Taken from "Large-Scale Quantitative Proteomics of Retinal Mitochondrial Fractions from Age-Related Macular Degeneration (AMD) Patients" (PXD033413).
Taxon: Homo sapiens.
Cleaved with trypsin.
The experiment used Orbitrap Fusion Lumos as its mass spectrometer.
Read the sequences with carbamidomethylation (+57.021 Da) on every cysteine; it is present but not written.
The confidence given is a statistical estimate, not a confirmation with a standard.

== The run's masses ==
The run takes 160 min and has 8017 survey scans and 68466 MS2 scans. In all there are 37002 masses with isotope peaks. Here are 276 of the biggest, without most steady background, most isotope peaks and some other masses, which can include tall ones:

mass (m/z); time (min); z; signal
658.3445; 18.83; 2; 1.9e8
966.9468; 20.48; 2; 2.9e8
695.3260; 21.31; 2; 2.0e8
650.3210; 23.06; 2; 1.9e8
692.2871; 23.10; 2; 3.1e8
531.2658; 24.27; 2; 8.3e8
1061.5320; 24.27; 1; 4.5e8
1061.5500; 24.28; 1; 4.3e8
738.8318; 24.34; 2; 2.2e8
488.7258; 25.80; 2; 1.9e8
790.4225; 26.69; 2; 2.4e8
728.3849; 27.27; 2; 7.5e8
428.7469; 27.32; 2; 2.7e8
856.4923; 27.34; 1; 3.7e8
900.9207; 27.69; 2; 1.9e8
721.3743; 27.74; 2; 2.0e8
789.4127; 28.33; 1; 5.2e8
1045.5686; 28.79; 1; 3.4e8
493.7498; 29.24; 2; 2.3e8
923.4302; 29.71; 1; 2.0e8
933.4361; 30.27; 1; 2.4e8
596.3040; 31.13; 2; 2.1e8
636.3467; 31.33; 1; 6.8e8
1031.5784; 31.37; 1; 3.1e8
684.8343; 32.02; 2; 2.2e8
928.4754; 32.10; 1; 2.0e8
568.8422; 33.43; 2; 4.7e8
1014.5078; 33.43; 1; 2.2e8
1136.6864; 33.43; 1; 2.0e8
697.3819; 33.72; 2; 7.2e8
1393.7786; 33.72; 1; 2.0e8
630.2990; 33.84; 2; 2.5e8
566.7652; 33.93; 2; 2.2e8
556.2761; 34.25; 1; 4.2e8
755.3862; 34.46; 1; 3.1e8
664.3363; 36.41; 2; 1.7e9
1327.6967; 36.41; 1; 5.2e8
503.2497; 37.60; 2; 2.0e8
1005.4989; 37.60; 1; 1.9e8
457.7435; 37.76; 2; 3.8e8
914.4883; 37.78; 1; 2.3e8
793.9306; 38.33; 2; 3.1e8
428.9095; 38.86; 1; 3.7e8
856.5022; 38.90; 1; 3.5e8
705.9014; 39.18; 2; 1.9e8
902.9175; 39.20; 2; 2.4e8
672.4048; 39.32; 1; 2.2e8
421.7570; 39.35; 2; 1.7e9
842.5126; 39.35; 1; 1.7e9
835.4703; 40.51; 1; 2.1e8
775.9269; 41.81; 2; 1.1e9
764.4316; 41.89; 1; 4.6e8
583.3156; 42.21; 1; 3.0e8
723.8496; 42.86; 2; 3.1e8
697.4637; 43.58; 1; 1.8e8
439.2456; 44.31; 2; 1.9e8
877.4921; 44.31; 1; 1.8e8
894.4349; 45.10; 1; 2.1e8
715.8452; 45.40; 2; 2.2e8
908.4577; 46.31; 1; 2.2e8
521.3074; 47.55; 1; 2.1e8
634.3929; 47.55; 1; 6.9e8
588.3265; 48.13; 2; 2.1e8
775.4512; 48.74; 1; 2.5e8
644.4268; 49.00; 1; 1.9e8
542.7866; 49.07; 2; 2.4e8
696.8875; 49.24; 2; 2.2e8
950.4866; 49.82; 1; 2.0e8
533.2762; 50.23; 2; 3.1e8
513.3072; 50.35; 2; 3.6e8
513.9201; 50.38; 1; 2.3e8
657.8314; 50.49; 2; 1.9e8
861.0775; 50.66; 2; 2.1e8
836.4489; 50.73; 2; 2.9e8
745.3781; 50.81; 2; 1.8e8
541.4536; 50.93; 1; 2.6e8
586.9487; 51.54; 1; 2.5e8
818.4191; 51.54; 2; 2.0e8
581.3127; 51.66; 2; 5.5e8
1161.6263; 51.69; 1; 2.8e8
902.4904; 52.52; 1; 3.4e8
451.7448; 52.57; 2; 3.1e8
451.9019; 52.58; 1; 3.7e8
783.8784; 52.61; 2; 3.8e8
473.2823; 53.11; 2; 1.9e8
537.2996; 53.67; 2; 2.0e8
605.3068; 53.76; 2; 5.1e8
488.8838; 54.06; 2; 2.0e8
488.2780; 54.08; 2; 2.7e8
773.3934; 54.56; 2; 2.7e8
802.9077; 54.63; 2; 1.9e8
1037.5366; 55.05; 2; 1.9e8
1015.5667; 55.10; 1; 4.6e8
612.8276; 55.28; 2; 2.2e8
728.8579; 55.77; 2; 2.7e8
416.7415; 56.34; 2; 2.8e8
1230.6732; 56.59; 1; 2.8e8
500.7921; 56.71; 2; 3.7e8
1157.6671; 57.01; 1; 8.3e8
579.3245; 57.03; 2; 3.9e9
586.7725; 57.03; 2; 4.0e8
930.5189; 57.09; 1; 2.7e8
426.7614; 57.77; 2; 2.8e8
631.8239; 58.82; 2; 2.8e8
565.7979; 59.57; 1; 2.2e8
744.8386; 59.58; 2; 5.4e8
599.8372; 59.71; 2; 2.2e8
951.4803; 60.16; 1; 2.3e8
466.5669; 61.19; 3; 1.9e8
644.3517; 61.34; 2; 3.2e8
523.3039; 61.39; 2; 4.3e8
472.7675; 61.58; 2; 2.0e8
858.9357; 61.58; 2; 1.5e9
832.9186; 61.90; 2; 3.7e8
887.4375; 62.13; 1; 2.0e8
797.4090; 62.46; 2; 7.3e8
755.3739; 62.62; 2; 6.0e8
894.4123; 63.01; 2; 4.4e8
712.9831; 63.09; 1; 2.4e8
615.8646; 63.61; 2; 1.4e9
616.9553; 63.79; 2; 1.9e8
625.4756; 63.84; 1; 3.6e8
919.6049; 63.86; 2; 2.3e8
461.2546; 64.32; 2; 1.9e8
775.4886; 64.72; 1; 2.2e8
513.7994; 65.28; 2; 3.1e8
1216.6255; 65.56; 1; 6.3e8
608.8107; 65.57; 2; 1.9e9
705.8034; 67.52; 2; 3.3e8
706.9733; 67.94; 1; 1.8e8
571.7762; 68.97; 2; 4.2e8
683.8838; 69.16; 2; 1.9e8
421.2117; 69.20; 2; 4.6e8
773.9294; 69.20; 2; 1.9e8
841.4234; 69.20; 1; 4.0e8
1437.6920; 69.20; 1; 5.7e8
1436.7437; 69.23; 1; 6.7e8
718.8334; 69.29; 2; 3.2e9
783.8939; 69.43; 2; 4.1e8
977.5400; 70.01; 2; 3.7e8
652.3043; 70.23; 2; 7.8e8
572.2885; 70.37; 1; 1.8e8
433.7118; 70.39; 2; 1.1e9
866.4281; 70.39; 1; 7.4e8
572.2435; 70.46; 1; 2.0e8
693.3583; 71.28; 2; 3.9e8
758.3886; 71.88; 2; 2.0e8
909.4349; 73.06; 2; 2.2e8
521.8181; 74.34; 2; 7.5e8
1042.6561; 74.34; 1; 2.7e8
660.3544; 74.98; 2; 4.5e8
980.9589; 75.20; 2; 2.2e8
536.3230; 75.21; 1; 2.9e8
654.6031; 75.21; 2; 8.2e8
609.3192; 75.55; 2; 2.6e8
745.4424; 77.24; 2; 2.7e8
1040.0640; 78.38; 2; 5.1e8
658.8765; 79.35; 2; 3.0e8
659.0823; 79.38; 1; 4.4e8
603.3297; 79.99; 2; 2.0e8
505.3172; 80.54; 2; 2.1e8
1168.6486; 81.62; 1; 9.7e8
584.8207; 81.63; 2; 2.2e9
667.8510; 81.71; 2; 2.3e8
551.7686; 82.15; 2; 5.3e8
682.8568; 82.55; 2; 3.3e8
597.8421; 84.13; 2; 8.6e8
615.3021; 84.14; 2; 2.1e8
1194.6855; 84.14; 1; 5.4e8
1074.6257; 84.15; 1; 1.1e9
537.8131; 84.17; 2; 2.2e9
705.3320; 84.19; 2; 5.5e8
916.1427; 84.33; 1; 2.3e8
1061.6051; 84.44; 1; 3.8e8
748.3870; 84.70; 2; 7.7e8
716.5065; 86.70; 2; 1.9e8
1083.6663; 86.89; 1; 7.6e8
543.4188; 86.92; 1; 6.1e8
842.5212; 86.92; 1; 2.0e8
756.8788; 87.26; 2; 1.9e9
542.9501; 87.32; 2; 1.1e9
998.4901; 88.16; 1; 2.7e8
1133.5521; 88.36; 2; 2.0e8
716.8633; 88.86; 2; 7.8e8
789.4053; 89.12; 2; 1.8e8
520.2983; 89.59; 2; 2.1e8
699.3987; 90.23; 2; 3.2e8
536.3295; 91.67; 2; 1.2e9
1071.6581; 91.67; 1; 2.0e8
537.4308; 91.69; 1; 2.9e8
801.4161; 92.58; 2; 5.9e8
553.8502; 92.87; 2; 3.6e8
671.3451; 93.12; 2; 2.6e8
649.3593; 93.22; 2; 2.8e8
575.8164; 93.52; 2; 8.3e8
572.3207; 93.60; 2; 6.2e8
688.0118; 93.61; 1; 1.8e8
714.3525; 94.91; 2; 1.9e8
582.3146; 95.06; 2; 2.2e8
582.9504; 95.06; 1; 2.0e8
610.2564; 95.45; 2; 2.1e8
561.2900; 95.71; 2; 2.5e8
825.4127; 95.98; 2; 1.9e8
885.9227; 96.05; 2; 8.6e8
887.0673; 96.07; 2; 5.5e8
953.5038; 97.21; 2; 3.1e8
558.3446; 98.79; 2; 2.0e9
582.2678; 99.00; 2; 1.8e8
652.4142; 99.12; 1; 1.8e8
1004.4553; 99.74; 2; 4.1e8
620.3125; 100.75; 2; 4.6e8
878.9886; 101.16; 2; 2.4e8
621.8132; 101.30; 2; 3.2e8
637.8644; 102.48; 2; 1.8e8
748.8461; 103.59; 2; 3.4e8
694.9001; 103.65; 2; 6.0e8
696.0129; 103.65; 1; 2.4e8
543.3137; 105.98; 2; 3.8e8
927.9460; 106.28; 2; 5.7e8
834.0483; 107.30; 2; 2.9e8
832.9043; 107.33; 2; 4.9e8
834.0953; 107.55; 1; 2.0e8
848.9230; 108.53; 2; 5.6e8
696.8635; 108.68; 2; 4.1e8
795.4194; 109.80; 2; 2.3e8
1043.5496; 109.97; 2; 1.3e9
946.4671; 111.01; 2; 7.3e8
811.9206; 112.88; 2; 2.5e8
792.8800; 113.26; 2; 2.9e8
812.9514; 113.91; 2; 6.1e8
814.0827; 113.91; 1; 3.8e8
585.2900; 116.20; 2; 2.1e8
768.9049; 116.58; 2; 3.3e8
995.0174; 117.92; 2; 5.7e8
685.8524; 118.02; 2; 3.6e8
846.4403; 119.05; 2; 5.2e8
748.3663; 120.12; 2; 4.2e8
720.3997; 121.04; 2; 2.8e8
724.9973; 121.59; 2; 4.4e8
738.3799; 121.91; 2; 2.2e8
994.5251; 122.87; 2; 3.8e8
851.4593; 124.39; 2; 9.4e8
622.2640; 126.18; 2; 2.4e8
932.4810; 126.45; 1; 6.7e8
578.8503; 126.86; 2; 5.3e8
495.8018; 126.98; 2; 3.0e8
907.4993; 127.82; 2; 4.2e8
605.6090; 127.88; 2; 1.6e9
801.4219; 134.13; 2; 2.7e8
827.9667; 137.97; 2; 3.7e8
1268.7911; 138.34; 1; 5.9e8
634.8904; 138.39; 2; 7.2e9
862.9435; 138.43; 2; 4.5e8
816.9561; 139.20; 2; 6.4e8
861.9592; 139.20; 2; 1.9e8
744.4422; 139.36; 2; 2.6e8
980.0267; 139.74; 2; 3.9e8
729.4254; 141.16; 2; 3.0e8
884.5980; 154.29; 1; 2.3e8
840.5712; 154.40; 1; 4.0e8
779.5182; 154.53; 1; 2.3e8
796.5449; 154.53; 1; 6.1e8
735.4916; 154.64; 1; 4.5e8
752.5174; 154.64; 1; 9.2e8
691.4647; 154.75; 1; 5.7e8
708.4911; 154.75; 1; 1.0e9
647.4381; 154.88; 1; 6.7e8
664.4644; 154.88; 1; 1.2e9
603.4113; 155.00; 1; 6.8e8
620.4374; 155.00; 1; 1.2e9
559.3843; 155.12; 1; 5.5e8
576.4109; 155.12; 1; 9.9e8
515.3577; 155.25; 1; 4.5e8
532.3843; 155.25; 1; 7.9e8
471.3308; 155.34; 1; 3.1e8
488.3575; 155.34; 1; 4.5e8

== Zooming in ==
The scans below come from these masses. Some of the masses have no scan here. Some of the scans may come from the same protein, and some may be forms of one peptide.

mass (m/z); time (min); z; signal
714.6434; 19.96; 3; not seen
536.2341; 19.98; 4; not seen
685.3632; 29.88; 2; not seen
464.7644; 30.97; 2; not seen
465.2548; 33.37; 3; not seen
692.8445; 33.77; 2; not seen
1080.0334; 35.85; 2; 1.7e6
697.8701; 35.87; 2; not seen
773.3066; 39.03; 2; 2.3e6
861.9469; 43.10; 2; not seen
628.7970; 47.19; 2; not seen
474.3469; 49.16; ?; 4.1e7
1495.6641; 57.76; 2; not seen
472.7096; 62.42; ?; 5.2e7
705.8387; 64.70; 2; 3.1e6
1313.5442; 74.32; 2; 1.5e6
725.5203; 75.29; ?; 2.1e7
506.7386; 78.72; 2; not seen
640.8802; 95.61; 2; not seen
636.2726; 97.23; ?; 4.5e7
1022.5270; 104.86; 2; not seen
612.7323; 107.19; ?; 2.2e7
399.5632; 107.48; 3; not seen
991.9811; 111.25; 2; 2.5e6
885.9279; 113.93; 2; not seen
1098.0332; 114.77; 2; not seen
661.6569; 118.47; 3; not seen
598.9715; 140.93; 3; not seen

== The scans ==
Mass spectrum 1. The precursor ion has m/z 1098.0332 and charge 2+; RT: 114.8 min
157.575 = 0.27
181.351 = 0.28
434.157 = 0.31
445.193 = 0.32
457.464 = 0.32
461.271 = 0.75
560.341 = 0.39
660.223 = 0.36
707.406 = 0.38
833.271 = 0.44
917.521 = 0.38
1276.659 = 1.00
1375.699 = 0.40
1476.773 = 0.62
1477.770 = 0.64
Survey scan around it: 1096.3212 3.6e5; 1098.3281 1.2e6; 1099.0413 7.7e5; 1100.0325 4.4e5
Matched peaks:
461.271,y4
560.341,y5
707.406,y6
1276.659,y12
1375.699,y13
1476.773,y14
1477.770,y14 13C
Call: DDNGFGLTVSGDNPVFVQSVK
Confidence: good
Lower-ranked matches: none

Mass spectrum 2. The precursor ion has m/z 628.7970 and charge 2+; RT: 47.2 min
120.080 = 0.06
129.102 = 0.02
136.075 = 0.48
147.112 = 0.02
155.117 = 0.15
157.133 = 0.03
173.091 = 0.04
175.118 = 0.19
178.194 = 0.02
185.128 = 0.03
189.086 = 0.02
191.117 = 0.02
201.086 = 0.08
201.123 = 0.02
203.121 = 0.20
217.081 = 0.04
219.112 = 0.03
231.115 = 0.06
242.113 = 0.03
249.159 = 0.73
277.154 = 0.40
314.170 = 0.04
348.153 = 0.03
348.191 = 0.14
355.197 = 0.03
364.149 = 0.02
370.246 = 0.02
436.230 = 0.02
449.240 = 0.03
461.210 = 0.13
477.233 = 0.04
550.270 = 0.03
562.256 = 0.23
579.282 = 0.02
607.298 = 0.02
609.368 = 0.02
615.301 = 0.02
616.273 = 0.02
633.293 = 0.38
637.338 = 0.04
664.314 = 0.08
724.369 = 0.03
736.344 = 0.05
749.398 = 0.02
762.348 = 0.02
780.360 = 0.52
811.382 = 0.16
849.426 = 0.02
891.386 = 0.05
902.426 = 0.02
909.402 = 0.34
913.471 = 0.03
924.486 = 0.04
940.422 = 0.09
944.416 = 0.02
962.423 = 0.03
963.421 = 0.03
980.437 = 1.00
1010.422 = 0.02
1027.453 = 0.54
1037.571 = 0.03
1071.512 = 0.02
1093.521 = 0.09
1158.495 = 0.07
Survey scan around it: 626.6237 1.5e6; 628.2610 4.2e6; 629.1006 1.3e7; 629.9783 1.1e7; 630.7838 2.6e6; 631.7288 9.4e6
Matched peaks:
175.118,y1
461.210,y4
562.256,y5
633.293,y6
780.360,y7
909.402,y8
980.437,y9
1093.521,y10
277.154,b2
348.191,b3
477.233,b4
762.348,y7-H2O
891.386,y8-H2O
962.423,y9-H2O
963.421,y9-NH3
249.159,a2
449.240,a4
157.133,int. LA-CO
173.091,int. AT
185.128,int. LA
191.117,int. FA-CO
201.086,int. AE
219.112,int. FA
314.170,int. LAE
348.153,int. AEF
120.080,imm(F)
136.075,imm(Y)
Call: YLAEFATGNDR
Confidence: firm
Lower-ranked matches: none

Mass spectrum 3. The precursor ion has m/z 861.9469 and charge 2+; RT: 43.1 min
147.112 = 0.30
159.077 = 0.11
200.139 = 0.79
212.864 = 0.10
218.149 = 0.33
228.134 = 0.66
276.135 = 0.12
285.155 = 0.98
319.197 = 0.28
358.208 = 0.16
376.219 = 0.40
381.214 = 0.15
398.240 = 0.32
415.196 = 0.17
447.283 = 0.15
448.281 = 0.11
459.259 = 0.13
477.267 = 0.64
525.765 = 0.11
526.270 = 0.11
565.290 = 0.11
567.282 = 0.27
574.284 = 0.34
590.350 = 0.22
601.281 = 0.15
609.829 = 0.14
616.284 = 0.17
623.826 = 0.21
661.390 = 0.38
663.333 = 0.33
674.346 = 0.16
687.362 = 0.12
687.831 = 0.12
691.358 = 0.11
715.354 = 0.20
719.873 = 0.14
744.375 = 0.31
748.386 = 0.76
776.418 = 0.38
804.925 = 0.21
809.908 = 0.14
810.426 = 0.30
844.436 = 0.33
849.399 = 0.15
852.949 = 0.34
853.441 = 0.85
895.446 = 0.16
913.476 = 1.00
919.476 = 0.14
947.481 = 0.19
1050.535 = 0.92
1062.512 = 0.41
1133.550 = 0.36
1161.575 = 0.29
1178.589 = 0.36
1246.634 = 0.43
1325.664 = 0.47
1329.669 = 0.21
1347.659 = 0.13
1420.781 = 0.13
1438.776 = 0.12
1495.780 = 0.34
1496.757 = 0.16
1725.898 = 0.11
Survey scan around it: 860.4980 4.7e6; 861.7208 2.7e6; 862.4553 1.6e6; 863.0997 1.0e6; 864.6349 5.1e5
Matched peaks:
147.112,y1
218.149,y2
319.197,y3
376.219,y4
477.267,y5
590.350,y6
661.390,y7
776.418,y8
913.476,y9
1050.535,y10
525.765,y10^2
1178.589,y11
1325.664,y12
663.333,y12^2
719.873,y13^2
1495.780,y14
748.386,y14^2
804.925,y15^2
228.134,b2
285.155,b3
398.240,b4
810.426,b7
947.481,b8
1062.512,b9
1133.550,b10
567.282,b10^2
1246.634,b11
623.826,b11^2
1347.659,b12
674.346,b12^2
358.208,y4-H2O
459.259,y5-H2O
1161.575,y11-NH3
381.214,b4-NH3
1329.669,b12-H2O
744.375,b14-H2O^2
200.139,a2
852.949,parent-H2O^2
853.441,parent-NH3^2
159.077,int. TG
276.135,int. FQ
526.270,y10^2 13C
Call: NLGLFQHHDAITGTAK
Confidence: firm
Lower-ranked matches: none

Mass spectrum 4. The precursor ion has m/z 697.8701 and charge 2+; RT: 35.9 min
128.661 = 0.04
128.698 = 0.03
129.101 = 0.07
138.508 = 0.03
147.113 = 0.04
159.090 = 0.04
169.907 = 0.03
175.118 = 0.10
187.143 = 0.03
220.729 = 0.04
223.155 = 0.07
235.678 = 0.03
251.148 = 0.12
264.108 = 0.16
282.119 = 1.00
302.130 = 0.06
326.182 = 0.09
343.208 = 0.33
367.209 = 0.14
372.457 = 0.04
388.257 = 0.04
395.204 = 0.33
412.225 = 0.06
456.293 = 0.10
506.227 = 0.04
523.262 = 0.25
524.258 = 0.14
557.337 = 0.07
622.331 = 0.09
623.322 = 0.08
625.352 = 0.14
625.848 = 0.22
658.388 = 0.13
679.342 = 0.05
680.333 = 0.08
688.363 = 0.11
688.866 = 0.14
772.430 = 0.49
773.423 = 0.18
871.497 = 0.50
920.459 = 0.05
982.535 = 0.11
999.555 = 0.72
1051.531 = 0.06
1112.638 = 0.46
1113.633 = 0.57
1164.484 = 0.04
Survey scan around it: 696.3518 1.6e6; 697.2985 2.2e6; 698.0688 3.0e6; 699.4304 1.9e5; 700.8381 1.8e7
Matched peaks:
175.118,y1
343.208,y3
456.293,y4
557.337,y5
658.388,y6
772.430,y7
871.497,y8
999.555,y9
1112.638,y10
625.352,y11^2
282.119,b3
395.204,b4
523.262,b5
622.331,b6
326.182,y3-NH3
982.535,y9-NH3
264.108,b3-H2O
920.459,b9-H2O
367.209,a4
688.866,parent-NH3^2
223.155,int. HL-CO
251.148,int. HL
625.848,y11^2 13C
1113.633,y10 13C
Call: SGHLQVNTTLPAR at M+1
Confidence: good
Lower-ranked matches: none

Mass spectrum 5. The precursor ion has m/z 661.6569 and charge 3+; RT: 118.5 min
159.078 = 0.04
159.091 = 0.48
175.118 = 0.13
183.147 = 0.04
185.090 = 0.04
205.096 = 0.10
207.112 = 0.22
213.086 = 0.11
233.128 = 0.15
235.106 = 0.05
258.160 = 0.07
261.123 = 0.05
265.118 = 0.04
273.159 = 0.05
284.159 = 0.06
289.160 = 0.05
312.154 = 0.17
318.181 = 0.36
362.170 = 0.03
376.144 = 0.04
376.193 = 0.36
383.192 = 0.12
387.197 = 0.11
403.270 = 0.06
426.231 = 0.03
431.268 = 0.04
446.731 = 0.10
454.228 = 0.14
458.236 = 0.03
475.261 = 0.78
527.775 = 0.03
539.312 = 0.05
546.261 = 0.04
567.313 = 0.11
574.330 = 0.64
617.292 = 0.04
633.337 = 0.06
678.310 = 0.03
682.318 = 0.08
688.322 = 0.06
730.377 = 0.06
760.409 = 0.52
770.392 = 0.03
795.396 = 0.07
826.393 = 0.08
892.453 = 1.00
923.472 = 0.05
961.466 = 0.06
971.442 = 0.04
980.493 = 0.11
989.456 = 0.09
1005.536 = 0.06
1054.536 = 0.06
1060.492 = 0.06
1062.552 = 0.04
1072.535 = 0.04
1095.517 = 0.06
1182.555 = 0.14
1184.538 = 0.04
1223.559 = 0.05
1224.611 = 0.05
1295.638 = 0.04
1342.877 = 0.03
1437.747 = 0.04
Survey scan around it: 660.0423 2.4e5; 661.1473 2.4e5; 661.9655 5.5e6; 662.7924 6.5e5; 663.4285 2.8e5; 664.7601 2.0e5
Matched peaks:
175.118,y1
289.160,y2
376.193,y3
475.261,y4
574.330,y5
760.409,y6
923.472,y7
980.493,y8
1095.517,y9
1182.555,y10
1295.638,y11
826.393,y15^2
235.106,b2
546.261,b5
617.292,b6
688.322,b7
1060.492,b11
1223.559,b12
458.236,y4-NH3
207.112,a2
185.090,int. PD-CO
213.086,int. PD
233.128,int. YP-CO
261.123,int. YP
312.154,int. PDV
383.192,int. PDVA
454.228,int. PDVAA
567.313,int. PDVAAL
159.091,imm(W)
Call: AYPDVAALSDGYWVVSNR
Confidence: firm
Lower-ranked matches: none
Probable co-eluting peptide: FGLLPLSMTSTR, charge 2, m/z 661.86; its peaks: b2 205.096, b3 318.181, y6 682.318, y7 795.396, y8 892.453, y9 1005.536

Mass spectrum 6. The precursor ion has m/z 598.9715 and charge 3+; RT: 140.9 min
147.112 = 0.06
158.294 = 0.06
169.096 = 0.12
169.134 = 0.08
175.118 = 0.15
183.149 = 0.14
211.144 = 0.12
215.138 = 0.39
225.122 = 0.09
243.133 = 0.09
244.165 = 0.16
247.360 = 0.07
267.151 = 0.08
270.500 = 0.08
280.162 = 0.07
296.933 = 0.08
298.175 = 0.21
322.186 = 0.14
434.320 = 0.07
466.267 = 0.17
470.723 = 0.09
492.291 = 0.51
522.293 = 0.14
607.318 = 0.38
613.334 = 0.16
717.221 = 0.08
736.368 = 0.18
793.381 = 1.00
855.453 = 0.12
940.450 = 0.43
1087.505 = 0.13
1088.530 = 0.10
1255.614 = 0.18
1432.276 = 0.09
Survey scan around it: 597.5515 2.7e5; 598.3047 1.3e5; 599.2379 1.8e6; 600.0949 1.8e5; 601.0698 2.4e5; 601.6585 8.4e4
Matched peaks:
175.118,y1
322.186,y2
492.291,y4
607.318,y5
736.368,y6
793.381,y7
940.450,y8
470.723,y8^2
1087.505,y9
1255.614,y11
243.133,b2
855.453,b8
225.122,b2-H2O
522.293,b5-H2O
215.138,a2
169.096,int. PA
183.149,int. LP-CO
211.144,int. LP
280.162,int. PLS-H2O
298.175,int. PLS
466.267,int. PLSPA
613.334,int. PLSPAF
Call: ELPLSPAFFGEDGIFR
Confidence: firm
Lower-ranked matches: none

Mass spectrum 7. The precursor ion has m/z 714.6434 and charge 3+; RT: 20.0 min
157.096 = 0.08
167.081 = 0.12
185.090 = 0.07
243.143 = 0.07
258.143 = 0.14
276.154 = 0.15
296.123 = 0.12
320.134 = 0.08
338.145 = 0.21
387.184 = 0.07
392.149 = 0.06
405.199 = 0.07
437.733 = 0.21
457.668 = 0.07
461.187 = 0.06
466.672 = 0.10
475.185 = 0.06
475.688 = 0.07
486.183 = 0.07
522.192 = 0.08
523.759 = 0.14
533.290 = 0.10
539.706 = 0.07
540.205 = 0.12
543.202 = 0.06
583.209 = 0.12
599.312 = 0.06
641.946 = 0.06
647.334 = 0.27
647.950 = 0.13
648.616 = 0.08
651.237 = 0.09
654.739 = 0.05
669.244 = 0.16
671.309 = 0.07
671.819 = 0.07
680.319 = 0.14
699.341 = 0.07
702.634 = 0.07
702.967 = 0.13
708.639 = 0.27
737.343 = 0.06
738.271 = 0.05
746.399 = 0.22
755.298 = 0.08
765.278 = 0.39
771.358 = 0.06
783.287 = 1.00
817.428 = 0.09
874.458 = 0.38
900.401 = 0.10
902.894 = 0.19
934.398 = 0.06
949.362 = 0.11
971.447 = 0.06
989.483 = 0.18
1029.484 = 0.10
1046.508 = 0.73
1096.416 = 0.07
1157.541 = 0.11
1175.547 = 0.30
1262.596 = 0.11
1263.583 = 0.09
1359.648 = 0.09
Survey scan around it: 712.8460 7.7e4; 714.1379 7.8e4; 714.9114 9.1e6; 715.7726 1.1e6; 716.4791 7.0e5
Matched peaks:
276.154,y2
405.199,y3
533.290,y4
647.334,y5
746.399,y6
817.428,y7
874.458,y8
437.733,y8^2
989.483,y9
1046.508,y10
523.759,y10^2
1175.547,y11
1262.596,y12
1359.648,y13
680.319,y13^2
737.343,y14^2
902.894,y17^2
647.950,y18^3
338.145,b3
540.205,b5
669.244,b6
783.287,b7
392.149,b7^2
1096.416,b10
258.143,y2-H2O
387.184,y3-H2O
1029.484,y10-NH3
1157.541,y11-H2O
671.309,y13-H2O^2
320.134,b3-H2O
522.192,b5-H2O
651.237,b6-H2O
765.278,b7-H2O
949.362,b9-H2O
475.185,b9-H2O^2
539.706,b10-H2O^2
654.739,b13-NH3^2
755.298,a7
708.639,parent-H2O^3
157.096,int. PS-CO
167.081,int. PS-H2O
185.090,int. PS
243.143,int. NK
486.183,int. PSEGD
543.202,int. PSEGDG
475.688,b9-H2O^2 13C
Call: EAHSDENPSEGDGAVNKEEK
Confidence: firm
Lower-ranked matches: none

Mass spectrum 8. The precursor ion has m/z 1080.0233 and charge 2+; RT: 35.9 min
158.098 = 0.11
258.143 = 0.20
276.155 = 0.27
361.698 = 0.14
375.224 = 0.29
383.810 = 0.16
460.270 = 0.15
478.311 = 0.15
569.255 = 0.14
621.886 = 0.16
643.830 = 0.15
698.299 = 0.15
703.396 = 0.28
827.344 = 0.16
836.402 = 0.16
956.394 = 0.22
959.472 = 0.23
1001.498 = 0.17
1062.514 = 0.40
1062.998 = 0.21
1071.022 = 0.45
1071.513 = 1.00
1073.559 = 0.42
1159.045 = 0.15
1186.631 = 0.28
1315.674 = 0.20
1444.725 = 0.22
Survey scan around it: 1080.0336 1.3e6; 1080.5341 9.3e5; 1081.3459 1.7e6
Matched peaks:
276.155,y2
375.224,y3
703.396,y6
1073.559,y9
1186.631,y10
1315.674,y11
1444.725,y12
258.143,y2-H2O
698.299,b6-NH3
827.344,b7-NH3
956.394,b8-NH3
1071.022,parent-H2O^2
1071.513,parent-NH3^2
Call: QLDDKDEEINQQSQLVEK
Confidence: good
Lower-ranked matches: none

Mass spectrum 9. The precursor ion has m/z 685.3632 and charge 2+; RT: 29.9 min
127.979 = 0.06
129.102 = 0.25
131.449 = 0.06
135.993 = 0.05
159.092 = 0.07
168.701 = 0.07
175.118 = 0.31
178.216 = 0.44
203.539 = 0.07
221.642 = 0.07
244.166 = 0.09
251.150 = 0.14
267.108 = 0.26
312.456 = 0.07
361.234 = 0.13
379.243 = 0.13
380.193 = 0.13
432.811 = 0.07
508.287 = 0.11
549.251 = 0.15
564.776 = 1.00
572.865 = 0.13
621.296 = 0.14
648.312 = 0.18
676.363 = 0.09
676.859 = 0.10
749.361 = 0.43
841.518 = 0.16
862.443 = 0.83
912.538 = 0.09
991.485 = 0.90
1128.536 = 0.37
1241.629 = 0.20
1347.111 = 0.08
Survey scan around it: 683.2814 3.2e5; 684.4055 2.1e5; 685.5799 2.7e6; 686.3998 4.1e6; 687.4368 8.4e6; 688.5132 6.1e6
Matched peaks:
175.118,y1
648.312,y5
749.361,y6
862.443,y7
991.485,y8
1128.536,y9
564.776,y9^2
1241.629,y10
379.243,b3
508.287,b4
361.234,b3-H2O
676.363,parent-H2O^2
251.150,int. LH
267.108,int. HE
380.193,int. LHE
676.859,parent-H2O^2 13C
Call: KLHELTVMQDR
Confidence: firm
Lower-ranked matches: none

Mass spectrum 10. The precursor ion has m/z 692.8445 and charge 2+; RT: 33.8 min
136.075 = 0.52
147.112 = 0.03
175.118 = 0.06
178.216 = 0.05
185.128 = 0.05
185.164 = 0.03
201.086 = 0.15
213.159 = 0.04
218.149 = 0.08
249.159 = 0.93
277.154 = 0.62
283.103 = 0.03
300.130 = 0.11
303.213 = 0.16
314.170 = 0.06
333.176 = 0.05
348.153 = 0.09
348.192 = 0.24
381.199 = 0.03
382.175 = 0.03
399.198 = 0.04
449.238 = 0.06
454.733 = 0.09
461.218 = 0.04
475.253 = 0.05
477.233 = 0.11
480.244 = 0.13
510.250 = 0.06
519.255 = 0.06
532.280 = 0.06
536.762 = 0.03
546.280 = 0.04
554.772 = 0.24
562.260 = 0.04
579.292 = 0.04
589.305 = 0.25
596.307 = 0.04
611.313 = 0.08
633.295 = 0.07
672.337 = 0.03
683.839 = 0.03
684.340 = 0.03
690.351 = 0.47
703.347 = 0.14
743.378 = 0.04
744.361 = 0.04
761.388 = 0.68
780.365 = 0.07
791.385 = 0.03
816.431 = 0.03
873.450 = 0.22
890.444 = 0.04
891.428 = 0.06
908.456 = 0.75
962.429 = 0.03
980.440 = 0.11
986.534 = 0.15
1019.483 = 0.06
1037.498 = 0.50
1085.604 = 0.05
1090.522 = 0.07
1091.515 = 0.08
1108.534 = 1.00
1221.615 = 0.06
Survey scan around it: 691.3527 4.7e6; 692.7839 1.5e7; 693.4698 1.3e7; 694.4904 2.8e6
Compared with scan 2, the neutral mass is about 128.10 Da heavier. Recurring here: scan 2's b2, b3 and b4. Moved by the same mass: that scan's y1 to 303.213 (y2 here), y4 to 589.305 (y5 here), y5 to 690.351 (y6 here), y6 to 761.388 (y7 here), y7 to 908.456 (y8 here).
Matched peaks:
147.112,y1
303.213,y2
532.280,y4
589.305,y5
690.351,y6
761.388,y7
381.199,y7^2
908.456,y8
454.733,y8^2
1037.498,y9
519.255,y9^2
1108.534,y10
554.772,y10^2
1221.615,y11
611.313,y11^2
277.154,b2
348.192,b3
477.233,b4
672.337,y6-H2O
743.378,y7-H2O
744.361,y7-NH3
890.444,y8-H2O
891.428,y8-NH3
1019.483,y9-H2O
510.250,y9-H2O^2
1090.522,y10-H2O
1091.515,y10-NH3
249.159,a2
449.238,a4
683.839,parent-H2O^2
185.128,int. LA
201.086,int. AE
314.170,int. LAE
348.153,int. AEF
136.075,imm(Y)
684.340,parent-H2O^2 13C
Call: YLAEFATGNDRK
Confidence: firm
Lower-ranked matches: none

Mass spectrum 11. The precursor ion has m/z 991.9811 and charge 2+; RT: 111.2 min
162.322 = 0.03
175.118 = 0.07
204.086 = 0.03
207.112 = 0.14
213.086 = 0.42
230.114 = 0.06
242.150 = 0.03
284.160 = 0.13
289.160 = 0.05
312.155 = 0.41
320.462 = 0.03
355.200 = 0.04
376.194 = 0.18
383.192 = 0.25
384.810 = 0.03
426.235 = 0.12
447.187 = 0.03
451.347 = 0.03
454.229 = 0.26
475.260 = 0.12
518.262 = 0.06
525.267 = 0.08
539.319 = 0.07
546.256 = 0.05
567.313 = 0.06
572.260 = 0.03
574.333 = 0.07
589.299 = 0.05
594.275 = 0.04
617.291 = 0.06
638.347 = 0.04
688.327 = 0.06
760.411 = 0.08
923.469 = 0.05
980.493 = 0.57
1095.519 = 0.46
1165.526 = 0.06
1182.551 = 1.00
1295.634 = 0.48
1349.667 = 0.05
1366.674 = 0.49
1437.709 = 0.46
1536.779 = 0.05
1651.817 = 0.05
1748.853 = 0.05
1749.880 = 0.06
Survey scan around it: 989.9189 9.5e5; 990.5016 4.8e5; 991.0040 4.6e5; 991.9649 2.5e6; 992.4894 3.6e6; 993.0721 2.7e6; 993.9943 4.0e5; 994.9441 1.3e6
The same neutral mass as scan 5, in a different charge state, but 7 min earlier. The peaks in common include that scan's y4, y5, y6, y7, y8, y9, y10 and y11.
Matched peaks:
175.118,y1
289.160,y2
376.194,y3
475.260,y4
574.333,y5
760.411,y6
923.469,y7
980.493,y8
1095.519,y9
1182.551,y10
1295.634,y11
1366.674,y12
1437.709,y13
1536.779,y14
1651.817,y15
1748.853,y16
447.187,b4
546.256,b5
617.291,b6
688.327,b7
1165.526,y10-NH3
207.112,a2
518.262,a5
589.299,a6
213.086,int. PD
242.150,int. VAA
312.155,int. PDV
383.192,int. PDVA
454.229,int. PDVAA
567.313,int. PDVAAL
Call: AYPDVAALSDGYWVVSNR
Confidence: firm
Lower-ranked matches: none

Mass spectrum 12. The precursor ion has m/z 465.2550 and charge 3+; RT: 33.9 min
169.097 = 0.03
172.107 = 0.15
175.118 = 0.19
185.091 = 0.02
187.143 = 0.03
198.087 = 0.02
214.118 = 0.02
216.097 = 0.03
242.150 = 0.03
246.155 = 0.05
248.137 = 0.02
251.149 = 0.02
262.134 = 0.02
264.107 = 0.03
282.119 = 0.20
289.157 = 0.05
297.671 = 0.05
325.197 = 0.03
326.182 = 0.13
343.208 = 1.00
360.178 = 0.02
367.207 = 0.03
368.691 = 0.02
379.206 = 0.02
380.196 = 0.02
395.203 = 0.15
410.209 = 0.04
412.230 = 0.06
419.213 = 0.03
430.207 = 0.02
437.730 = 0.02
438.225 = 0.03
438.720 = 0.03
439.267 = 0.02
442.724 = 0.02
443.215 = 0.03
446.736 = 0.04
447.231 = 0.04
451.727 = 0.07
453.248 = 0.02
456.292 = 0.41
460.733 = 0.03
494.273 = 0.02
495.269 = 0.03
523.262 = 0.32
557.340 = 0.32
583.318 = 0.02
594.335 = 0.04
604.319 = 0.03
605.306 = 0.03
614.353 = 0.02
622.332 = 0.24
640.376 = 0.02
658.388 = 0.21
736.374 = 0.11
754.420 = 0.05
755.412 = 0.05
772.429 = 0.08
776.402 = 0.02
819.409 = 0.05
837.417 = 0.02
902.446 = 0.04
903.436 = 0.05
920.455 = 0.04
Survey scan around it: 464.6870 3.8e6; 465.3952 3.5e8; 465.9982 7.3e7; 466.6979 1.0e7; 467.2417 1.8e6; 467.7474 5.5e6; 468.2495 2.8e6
Matched peaks:
175.118,y1
246.155,y2
343.208,y3
172.107,y3^2
456.292,y4
557.340,y5
658.388,y6
772.429,y7
282.119,b3
395.203,b4
523.262,b5
262.134,b5^2
622.332,b6
736.374,b7
368.691,b7^2
837.417,b8
419.213,b8^2
325.197,y3-H2O
326.182,y3-NH3
439.267,y4-NH3
640.376,y6-H2O
754.420,y7-H2O
264.107,b3-H2O
604.319,b6-H2O
605.306,b6-NH3
360.178,b7-NH3^2
819.409,b8-H2O
410.209,b8-H2O^2
920.455,b9-H2O
460.733,b9-H2O^2
367.207,a4
495.269,a5
594.335,a6
169.097,int. PA
198.087,int. NT-H2O
214.118,int. VN
216.097,int. NT
242.150,int. LQ
251.149,int. HL
379.206,int. HLQ
Call: SGHLQVNTTLPAR
Confidence: firm
Lower-ranked matches: none

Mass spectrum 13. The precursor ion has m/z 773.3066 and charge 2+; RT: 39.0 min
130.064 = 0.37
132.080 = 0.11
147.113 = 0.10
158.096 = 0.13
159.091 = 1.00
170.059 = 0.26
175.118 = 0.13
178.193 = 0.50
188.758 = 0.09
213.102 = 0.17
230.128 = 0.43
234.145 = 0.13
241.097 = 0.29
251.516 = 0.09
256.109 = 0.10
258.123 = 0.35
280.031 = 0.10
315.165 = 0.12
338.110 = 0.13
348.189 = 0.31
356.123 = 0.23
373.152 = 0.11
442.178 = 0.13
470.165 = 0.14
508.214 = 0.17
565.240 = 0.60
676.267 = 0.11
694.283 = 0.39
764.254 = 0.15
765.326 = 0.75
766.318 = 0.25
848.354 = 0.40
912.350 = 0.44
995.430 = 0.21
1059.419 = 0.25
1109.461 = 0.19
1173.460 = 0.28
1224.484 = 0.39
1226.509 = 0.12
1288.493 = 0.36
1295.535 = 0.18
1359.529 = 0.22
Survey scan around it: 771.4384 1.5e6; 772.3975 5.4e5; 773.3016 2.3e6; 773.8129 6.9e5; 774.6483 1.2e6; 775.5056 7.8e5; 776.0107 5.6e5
Matched peaks:
147.113,y1
234.145,y2
348.189,y4
508.214,y5
565.240,y6
694.283,y7
765.326,y8
912.350,y9
1059.419,y10
1173.460,y11
1288.493,y12
1359.529,y13
258.123,b2
373.152,b3
676.267,y7-H2O
848.354,y9-CH4SO
995.430,y10-CH4SO
1109.461,y11-CH4SO
1295.535,y13-CH4SO
470.165,b4-NH3
230.128,a2
159.091,imm(W)
Call: WADNFM[+15.9949]AEGCGGSK
Confidence: firm
Lower-ranked matches: none

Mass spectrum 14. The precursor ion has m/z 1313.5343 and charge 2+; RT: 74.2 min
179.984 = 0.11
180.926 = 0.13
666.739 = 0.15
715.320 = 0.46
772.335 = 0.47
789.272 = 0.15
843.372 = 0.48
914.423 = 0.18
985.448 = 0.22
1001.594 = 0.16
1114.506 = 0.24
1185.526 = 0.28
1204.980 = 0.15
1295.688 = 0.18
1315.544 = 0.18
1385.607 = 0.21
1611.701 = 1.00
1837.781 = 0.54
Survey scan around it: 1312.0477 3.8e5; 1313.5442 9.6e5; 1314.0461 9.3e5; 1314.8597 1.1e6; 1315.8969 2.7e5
Matched peaks:
715.320,y6
772.335,y7
843.372,y8
914.423,y9
985.448,y10
1114.506,y11
1185.526,y12
1385.607,y14
1611.701,y16
1837.781,y18
789.272,b6
Call: FSFCCSPEPEAEAEAAAGPGPCER
Confidence: good
Lower-ranked matches: none

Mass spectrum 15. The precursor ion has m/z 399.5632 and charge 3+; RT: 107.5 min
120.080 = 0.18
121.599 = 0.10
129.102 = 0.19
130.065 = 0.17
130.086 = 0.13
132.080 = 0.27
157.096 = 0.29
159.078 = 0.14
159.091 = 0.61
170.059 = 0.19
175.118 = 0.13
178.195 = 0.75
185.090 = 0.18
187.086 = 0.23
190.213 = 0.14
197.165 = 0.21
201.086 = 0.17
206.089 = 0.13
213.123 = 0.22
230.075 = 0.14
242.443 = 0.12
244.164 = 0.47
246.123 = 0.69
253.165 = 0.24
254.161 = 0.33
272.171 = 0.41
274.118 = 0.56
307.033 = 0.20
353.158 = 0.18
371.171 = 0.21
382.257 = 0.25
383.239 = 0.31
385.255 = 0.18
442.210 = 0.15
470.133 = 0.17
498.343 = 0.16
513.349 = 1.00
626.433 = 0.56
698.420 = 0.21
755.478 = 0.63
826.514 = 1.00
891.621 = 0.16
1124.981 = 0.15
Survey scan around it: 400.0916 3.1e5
Matched peaks:
244.164,y2
513.349,y4
626.433,y5
755.478,y6
826.514,y7
185.090,b2
371.171,b3
442.210,b4
129.102,y1-H2O
130.086,y1-NH3
382.257,y3-H2O
383.239,y3-NH3
353.158,b3-H2O
157.096,a2
201.086,int. AE
246.123,int. SW-CO
254.161,int. RP
274.118,int. SW
159.091,imm(W)
Call: PSWAELLRPK
Confidence: firm
Lower-ranked matches: none

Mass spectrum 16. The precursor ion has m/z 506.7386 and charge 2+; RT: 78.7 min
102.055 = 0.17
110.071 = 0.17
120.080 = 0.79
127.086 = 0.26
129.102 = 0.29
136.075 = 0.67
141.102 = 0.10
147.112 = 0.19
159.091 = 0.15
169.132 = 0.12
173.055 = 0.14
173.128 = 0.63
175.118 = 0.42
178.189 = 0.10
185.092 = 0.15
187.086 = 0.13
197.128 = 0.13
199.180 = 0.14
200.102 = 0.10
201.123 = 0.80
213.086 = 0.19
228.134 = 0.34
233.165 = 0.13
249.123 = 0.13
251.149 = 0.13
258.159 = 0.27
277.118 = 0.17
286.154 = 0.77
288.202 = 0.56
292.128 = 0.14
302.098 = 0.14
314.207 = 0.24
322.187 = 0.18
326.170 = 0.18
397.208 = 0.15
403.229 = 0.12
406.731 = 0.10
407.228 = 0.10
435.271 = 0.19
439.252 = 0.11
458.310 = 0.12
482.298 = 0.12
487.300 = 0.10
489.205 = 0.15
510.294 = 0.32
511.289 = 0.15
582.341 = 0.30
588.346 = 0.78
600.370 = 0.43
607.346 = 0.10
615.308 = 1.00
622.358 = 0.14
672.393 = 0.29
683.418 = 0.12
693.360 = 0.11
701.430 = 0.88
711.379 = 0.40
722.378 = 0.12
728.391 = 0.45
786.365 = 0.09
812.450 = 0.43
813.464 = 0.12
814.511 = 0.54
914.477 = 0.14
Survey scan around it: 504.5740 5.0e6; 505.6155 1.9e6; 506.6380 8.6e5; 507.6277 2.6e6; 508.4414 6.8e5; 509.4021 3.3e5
Matched peaks:
175.118,y1
322.187,y2
435.271,y3
582.341,y4
711.379,y5
173.055,b2
302.098,b3
102.055,imm(E)
120.080,imm(F)
Call: DGEEFLFR
Confidence: firm
Lower-ranked matches: none

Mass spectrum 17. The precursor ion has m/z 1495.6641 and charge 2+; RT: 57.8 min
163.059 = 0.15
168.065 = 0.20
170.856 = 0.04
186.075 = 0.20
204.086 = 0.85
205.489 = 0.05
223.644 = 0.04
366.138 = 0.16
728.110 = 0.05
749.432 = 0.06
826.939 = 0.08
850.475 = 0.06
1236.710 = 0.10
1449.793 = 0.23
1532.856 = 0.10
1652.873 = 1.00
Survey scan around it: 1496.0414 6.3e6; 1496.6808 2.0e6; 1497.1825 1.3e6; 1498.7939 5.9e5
Matched peaks: no assignments
Call: no peptide assigned

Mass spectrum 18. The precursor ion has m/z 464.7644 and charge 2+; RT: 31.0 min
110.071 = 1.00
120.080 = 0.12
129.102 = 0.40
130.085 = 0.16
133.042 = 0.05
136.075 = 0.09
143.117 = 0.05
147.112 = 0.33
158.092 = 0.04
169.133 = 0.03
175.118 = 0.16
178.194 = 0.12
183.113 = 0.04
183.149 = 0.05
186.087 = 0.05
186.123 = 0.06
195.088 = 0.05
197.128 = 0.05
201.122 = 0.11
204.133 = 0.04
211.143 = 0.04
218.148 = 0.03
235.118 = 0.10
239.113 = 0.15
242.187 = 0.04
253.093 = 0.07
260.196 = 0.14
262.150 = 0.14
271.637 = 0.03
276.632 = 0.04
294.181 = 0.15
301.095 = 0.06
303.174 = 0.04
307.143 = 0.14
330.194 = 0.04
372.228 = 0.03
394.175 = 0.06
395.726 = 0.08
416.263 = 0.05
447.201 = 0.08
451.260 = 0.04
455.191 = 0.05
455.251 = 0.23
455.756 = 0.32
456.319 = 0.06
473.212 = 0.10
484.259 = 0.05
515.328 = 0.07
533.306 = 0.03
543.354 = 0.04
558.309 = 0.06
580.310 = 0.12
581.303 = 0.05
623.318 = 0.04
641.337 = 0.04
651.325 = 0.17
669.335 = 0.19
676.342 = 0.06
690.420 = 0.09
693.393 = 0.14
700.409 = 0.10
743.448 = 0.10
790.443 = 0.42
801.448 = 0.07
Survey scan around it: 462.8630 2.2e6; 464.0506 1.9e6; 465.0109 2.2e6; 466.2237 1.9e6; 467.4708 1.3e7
Matched peaks:
147.112,y1
260.196,y2
456.319,y4
543.354,y5
690.420,y6
239.113,b2
473.212,b4
669.335,b6
129.102,y1-H2O
130.085,y1-NH3
242.187,y2-H2O
276.632,b5-H2O^2
651.325,b6-H2O
641.337,a6
455.756,parent-H2O^2
169.133,int. PV-CO
197.128,int. PV
110.071,imm(H)
120.080,imm(F)
Call: HTFSPVIK
Confidence: firm
Lower-ranked matches: none

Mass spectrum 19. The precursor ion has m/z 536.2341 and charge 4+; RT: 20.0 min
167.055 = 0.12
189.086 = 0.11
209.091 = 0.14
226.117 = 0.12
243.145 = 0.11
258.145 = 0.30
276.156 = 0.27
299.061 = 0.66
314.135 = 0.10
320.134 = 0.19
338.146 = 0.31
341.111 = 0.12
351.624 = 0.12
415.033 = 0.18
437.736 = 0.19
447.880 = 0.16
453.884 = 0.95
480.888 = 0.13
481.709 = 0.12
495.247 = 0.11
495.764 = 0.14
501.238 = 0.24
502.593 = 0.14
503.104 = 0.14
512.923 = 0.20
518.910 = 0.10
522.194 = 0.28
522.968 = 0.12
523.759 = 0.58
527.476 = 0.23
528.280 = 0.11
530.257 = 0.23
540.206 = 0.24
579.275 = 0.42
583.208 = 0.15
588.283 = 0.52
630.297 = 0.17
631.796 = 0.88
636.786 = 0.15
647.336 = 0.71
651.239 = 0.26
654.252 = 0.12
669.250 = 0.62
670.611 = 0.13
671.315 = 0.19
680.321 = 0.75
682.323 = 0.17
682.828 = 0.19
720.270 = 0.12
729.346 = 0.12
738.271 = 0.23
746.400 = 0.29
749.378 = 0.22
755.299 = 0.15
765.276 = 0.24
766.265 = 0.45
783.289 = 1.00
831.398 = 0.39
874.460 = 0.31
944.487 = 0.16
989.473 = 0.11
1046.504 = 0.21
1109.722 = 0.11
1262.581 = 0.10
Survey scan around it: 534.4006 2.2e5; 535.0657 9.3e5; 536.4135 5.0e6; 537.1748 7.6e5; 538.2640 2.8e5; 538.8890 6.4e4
Same neutral mass as scan 7, at another charge and at about the same time. Recurring here: scan 7's y5, y6, y8, y8^2, y10, y10^2, y12 and y13^2.
Matched peaks:
276.156,y2
647.336,y5
746.400,y6
874.460,y8
437.736,y8^2
495.247,y9^2
1046.504,y10
523.759,y10^2
588.283,y11^2
1262.581,y12
631.796,y12^2
680.321,y13^2
453.884,y13^3
338.146,b3
540.206,b5
669.250,b6
783.289,b7
258.145,y2-H2O
579.275,y11-H2O^2
671.315,y13-H2O^2
320.134,b3-H2O
522.194,b5-H2O
651.239,b6-H2O
765.276,b7-H2O
766.265,b7-NH3
654.252,b13-H2O^2
755.299,a7
243.145,int. NK
314.135,int. PSE
Call: EAHSDENPSEGDGAVNKEEK
Confidence: firm
Lower-ranked matches: none

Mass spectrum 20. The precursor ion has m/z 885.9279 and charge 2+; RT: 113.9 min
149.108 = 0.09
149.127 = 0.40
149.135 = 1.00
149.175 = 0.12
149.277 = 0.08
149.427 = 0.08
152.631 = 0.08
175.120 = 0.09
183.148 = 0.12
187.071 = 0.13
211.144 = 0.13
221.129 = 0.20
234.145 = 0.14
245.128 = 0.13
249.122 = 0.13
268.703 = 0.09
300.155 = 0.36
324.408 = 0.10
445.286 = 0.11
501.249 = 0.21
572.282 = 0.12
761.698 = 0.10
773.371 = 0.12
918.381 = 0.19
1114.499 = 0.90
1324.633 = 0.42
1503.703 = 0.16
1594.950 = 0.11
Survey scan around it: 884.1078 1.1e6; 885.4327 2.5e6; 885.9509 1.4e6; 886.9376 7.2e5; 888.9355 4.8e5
Matched peaks:
501.249,y4
572.282,y5
918.381,y8
1114.499,y10
1324.633,y12
187.071,b2
300.155,b3
Call: DAIFPIPVACDAPCPK
Confidence: good
Lower-ranked matches: none

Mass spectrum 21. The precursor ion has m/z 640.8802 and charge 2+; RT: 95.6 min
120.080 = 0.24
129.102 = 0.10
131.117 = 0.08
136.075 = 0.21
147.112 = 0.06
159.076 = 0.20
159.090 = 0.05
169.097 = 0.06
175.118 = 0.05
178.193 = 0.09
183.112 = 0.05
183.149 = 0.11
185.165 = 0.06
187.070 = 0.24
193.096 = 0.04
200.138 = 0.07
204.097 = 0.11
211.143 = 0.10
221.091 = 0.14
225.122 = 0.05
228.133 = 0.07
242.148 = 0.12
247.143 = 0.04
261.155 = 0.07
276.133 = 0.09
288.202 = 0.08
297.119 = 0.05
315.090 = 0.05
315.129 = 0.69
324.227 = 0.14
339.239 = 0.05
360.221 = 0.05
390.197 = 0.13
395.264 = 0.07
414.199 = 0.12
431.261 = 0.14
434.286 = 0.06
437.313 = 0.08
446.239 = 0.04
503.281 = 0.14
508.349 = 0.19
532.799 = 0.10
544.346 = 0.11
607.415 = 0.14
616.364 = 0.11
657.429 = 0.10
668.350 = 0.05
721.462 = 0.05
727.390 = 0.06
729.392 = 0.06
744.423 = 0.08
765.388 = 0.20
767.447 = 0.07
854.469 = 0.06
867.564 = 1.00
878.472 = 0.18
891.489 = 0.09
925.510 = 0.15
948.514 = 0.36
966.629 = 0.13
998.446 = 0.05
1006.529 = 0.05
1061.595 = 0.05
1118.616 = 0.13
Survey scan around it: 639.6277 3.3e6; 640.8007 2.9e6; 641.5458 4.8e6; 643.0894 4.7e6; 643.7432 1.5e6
Matched peaks:
147.112,y1
261.155,y2
360.221,y3
431.261,y4
544.346,y5
657.429,y6
867.564,y8
434.286,y8^2
966.629,y9
187.070,b2
315.129,b3
414.199,b4
129.102,y1-H2O
297.119,b3-H2O
159.076,a2
324.227,int. PII
437.313,int. PIIL
508.349,int. PIILA
607.415,int. PIILAV
Call: DAQVPIILAVNK
Confidence: firm
Lower-ranked matches: none
Probable co-eluting peptide: YGLGFQIIGGEK, charge 2, m/z 641.34; its peaks: b2 221.091, y4 390.197, y5 503.281, y6 616.364, y7 744.423, y8 891.489, y9 948.514, b10 1006.529, y10 1061.595, y11 1118.616

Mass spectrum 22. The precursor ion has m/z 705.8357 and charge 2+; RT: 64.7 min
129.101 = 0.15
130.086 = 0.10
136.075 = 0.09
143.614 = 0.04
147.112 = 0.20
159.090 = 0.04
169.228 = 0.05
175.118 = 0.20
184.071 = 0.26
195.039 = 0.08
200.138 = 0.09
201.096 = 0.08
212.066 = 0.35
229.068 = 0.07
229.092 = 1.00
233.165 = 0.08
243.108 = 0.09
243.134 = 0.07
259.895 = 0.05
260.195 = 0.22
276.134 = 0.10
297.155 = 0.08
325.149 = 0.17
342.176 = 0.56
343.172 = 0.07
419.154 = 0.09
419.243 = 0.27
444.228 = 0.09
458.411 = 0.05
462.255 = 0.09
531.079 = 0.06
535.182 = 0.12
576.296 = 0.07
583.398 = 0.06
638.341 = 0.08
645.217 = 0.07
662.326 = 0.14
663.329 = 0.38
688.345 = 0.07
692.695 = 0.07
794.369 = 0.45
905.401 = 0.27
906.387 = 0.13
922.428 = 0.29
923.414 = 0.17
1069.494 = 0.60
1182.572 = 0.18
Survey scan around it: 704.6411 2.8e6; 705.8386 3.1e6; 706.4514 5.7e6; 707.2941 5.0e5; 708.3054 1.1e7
Matched peaks:
147.112,y1
260.195,y2
462.255,y4
576.296,y5
663.329,y6
794.369,y7
922.428,y8
1069.494,y9
1182.572,y10
229.092,b2
342.176,b3
129.101,y1-H2O
130.086,y1-NH3
905.401,y8-NH3
212.066,b2-NH3
325.149,b3-NH3
201.096,a2
276.134,int. FQ
Call: NNLFQMSNSDIK
Confidence: firm
Lower-ranked matches: none

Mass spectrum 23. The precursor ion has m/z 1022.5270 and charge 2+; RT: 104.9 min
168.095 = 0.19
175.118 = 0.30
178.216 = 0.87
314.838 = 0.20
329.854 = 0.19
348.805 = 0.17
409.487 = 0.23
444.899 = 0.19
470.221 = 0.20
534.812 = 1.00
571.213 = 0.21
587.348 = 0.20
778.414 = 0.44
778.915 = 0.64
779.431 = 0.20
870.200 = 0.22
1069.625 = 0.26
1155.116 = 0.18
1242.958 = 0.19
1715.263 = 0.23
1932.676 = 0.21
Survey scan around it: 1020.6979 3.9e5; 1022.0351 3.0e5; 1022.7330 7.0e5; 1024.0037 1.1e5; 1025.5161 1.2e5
Matched peaks: no assignments
Call: none found

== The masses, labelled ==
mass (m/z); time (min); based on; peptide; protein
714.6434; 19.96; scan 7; EAHSDENPSEGDGAVNKEEK; ARHGEF12
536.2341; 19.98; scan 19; EAHSDENPSEGDGAVNKEEK; ARHGEF12
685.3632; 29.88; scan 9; KLHELTVMQDR; KIF5B
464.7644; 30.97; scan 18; HTFSPVIK; ARHGEF12
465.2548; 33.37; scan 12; SGHLQVNTTLPAR; RGR
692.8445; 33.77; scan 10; YLAEFATGNDRK; YWHAE
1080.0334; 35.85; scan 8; QLDDKDEEINQQSQLVEK; KIF5B
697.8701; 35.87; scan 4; SGHLQVNTTLPAR at M+1; RGR
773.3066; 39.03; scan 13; WADNFM[+15.9949]AEGCGGSK; SLC35F6
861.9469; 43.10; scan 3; NLGLFQHHDAITGTAK; MAN2A1
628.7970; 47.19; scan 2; YLAEFATGNDR; YWHAE
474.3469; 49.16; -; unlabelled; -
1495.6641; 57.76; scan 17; unlabelled; -
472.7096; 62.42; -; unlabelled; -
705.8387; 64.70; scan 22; NNLFQMSNSDIK; TAPT1
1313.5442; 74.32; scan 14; FSFCCSPEPEAEAEAAAGPGPCER; SQSTM1
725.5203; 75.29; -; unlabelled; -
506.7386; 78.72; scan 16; DGEEFLFR; TBC1D14 (or a close relative)
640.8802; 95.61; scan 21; DAQVPIILAVNK; MTIF2
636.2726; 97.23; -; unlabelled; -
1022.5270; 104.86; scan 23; unlabelled; -
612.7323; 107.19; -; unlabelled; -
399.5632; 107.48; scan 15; PSWAELLRPK; PBXIP1
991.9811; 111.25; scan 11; AYPDVAALSDGYWVVSNR; TPP1
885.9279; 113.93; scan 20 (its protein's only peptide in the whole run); DAIFPIPVACDAPCPK; THSD7A (rests on one peptide)
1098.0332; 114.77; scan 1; DDNGFGLTVSGDNPVFVQSVK; ARHGEF12
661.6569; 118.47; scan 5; AYPDVAALSDGYWVVSNR; TPP1
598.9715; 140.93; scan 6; ELPLSPAFFGEDGIFR; PBXIP1

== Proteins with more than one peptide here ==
- Scans 1, 7, 18 and 19: 3 peptides of Rho guanine nucleotide exchange factor 12 (ARHGEF12, Q9NZN5). These scans cover residues 78-98, 1074-1081 and 1386-1405 of its 1544 residues.
- Scans 2 and 10: 2 peptides of 14-3-3 protein epsilon (YWHAE, P62258). These scans cover residues 131-142 of its 255 residues.
- Scans 6 and 15: 2 peptides of Pre-B-cell leukemia transcription factor-interacting protein 1 (PBXIP1, Q96AQ6). These scans cover residues 572-581 and 635-650 of its 731 residues.
- Scans 8 and 9: 2 peptides of Kinesin-1 heavy chain (KIF5B, P33176). These scans cover residues 431-448 and 764-774 of its 963 residues.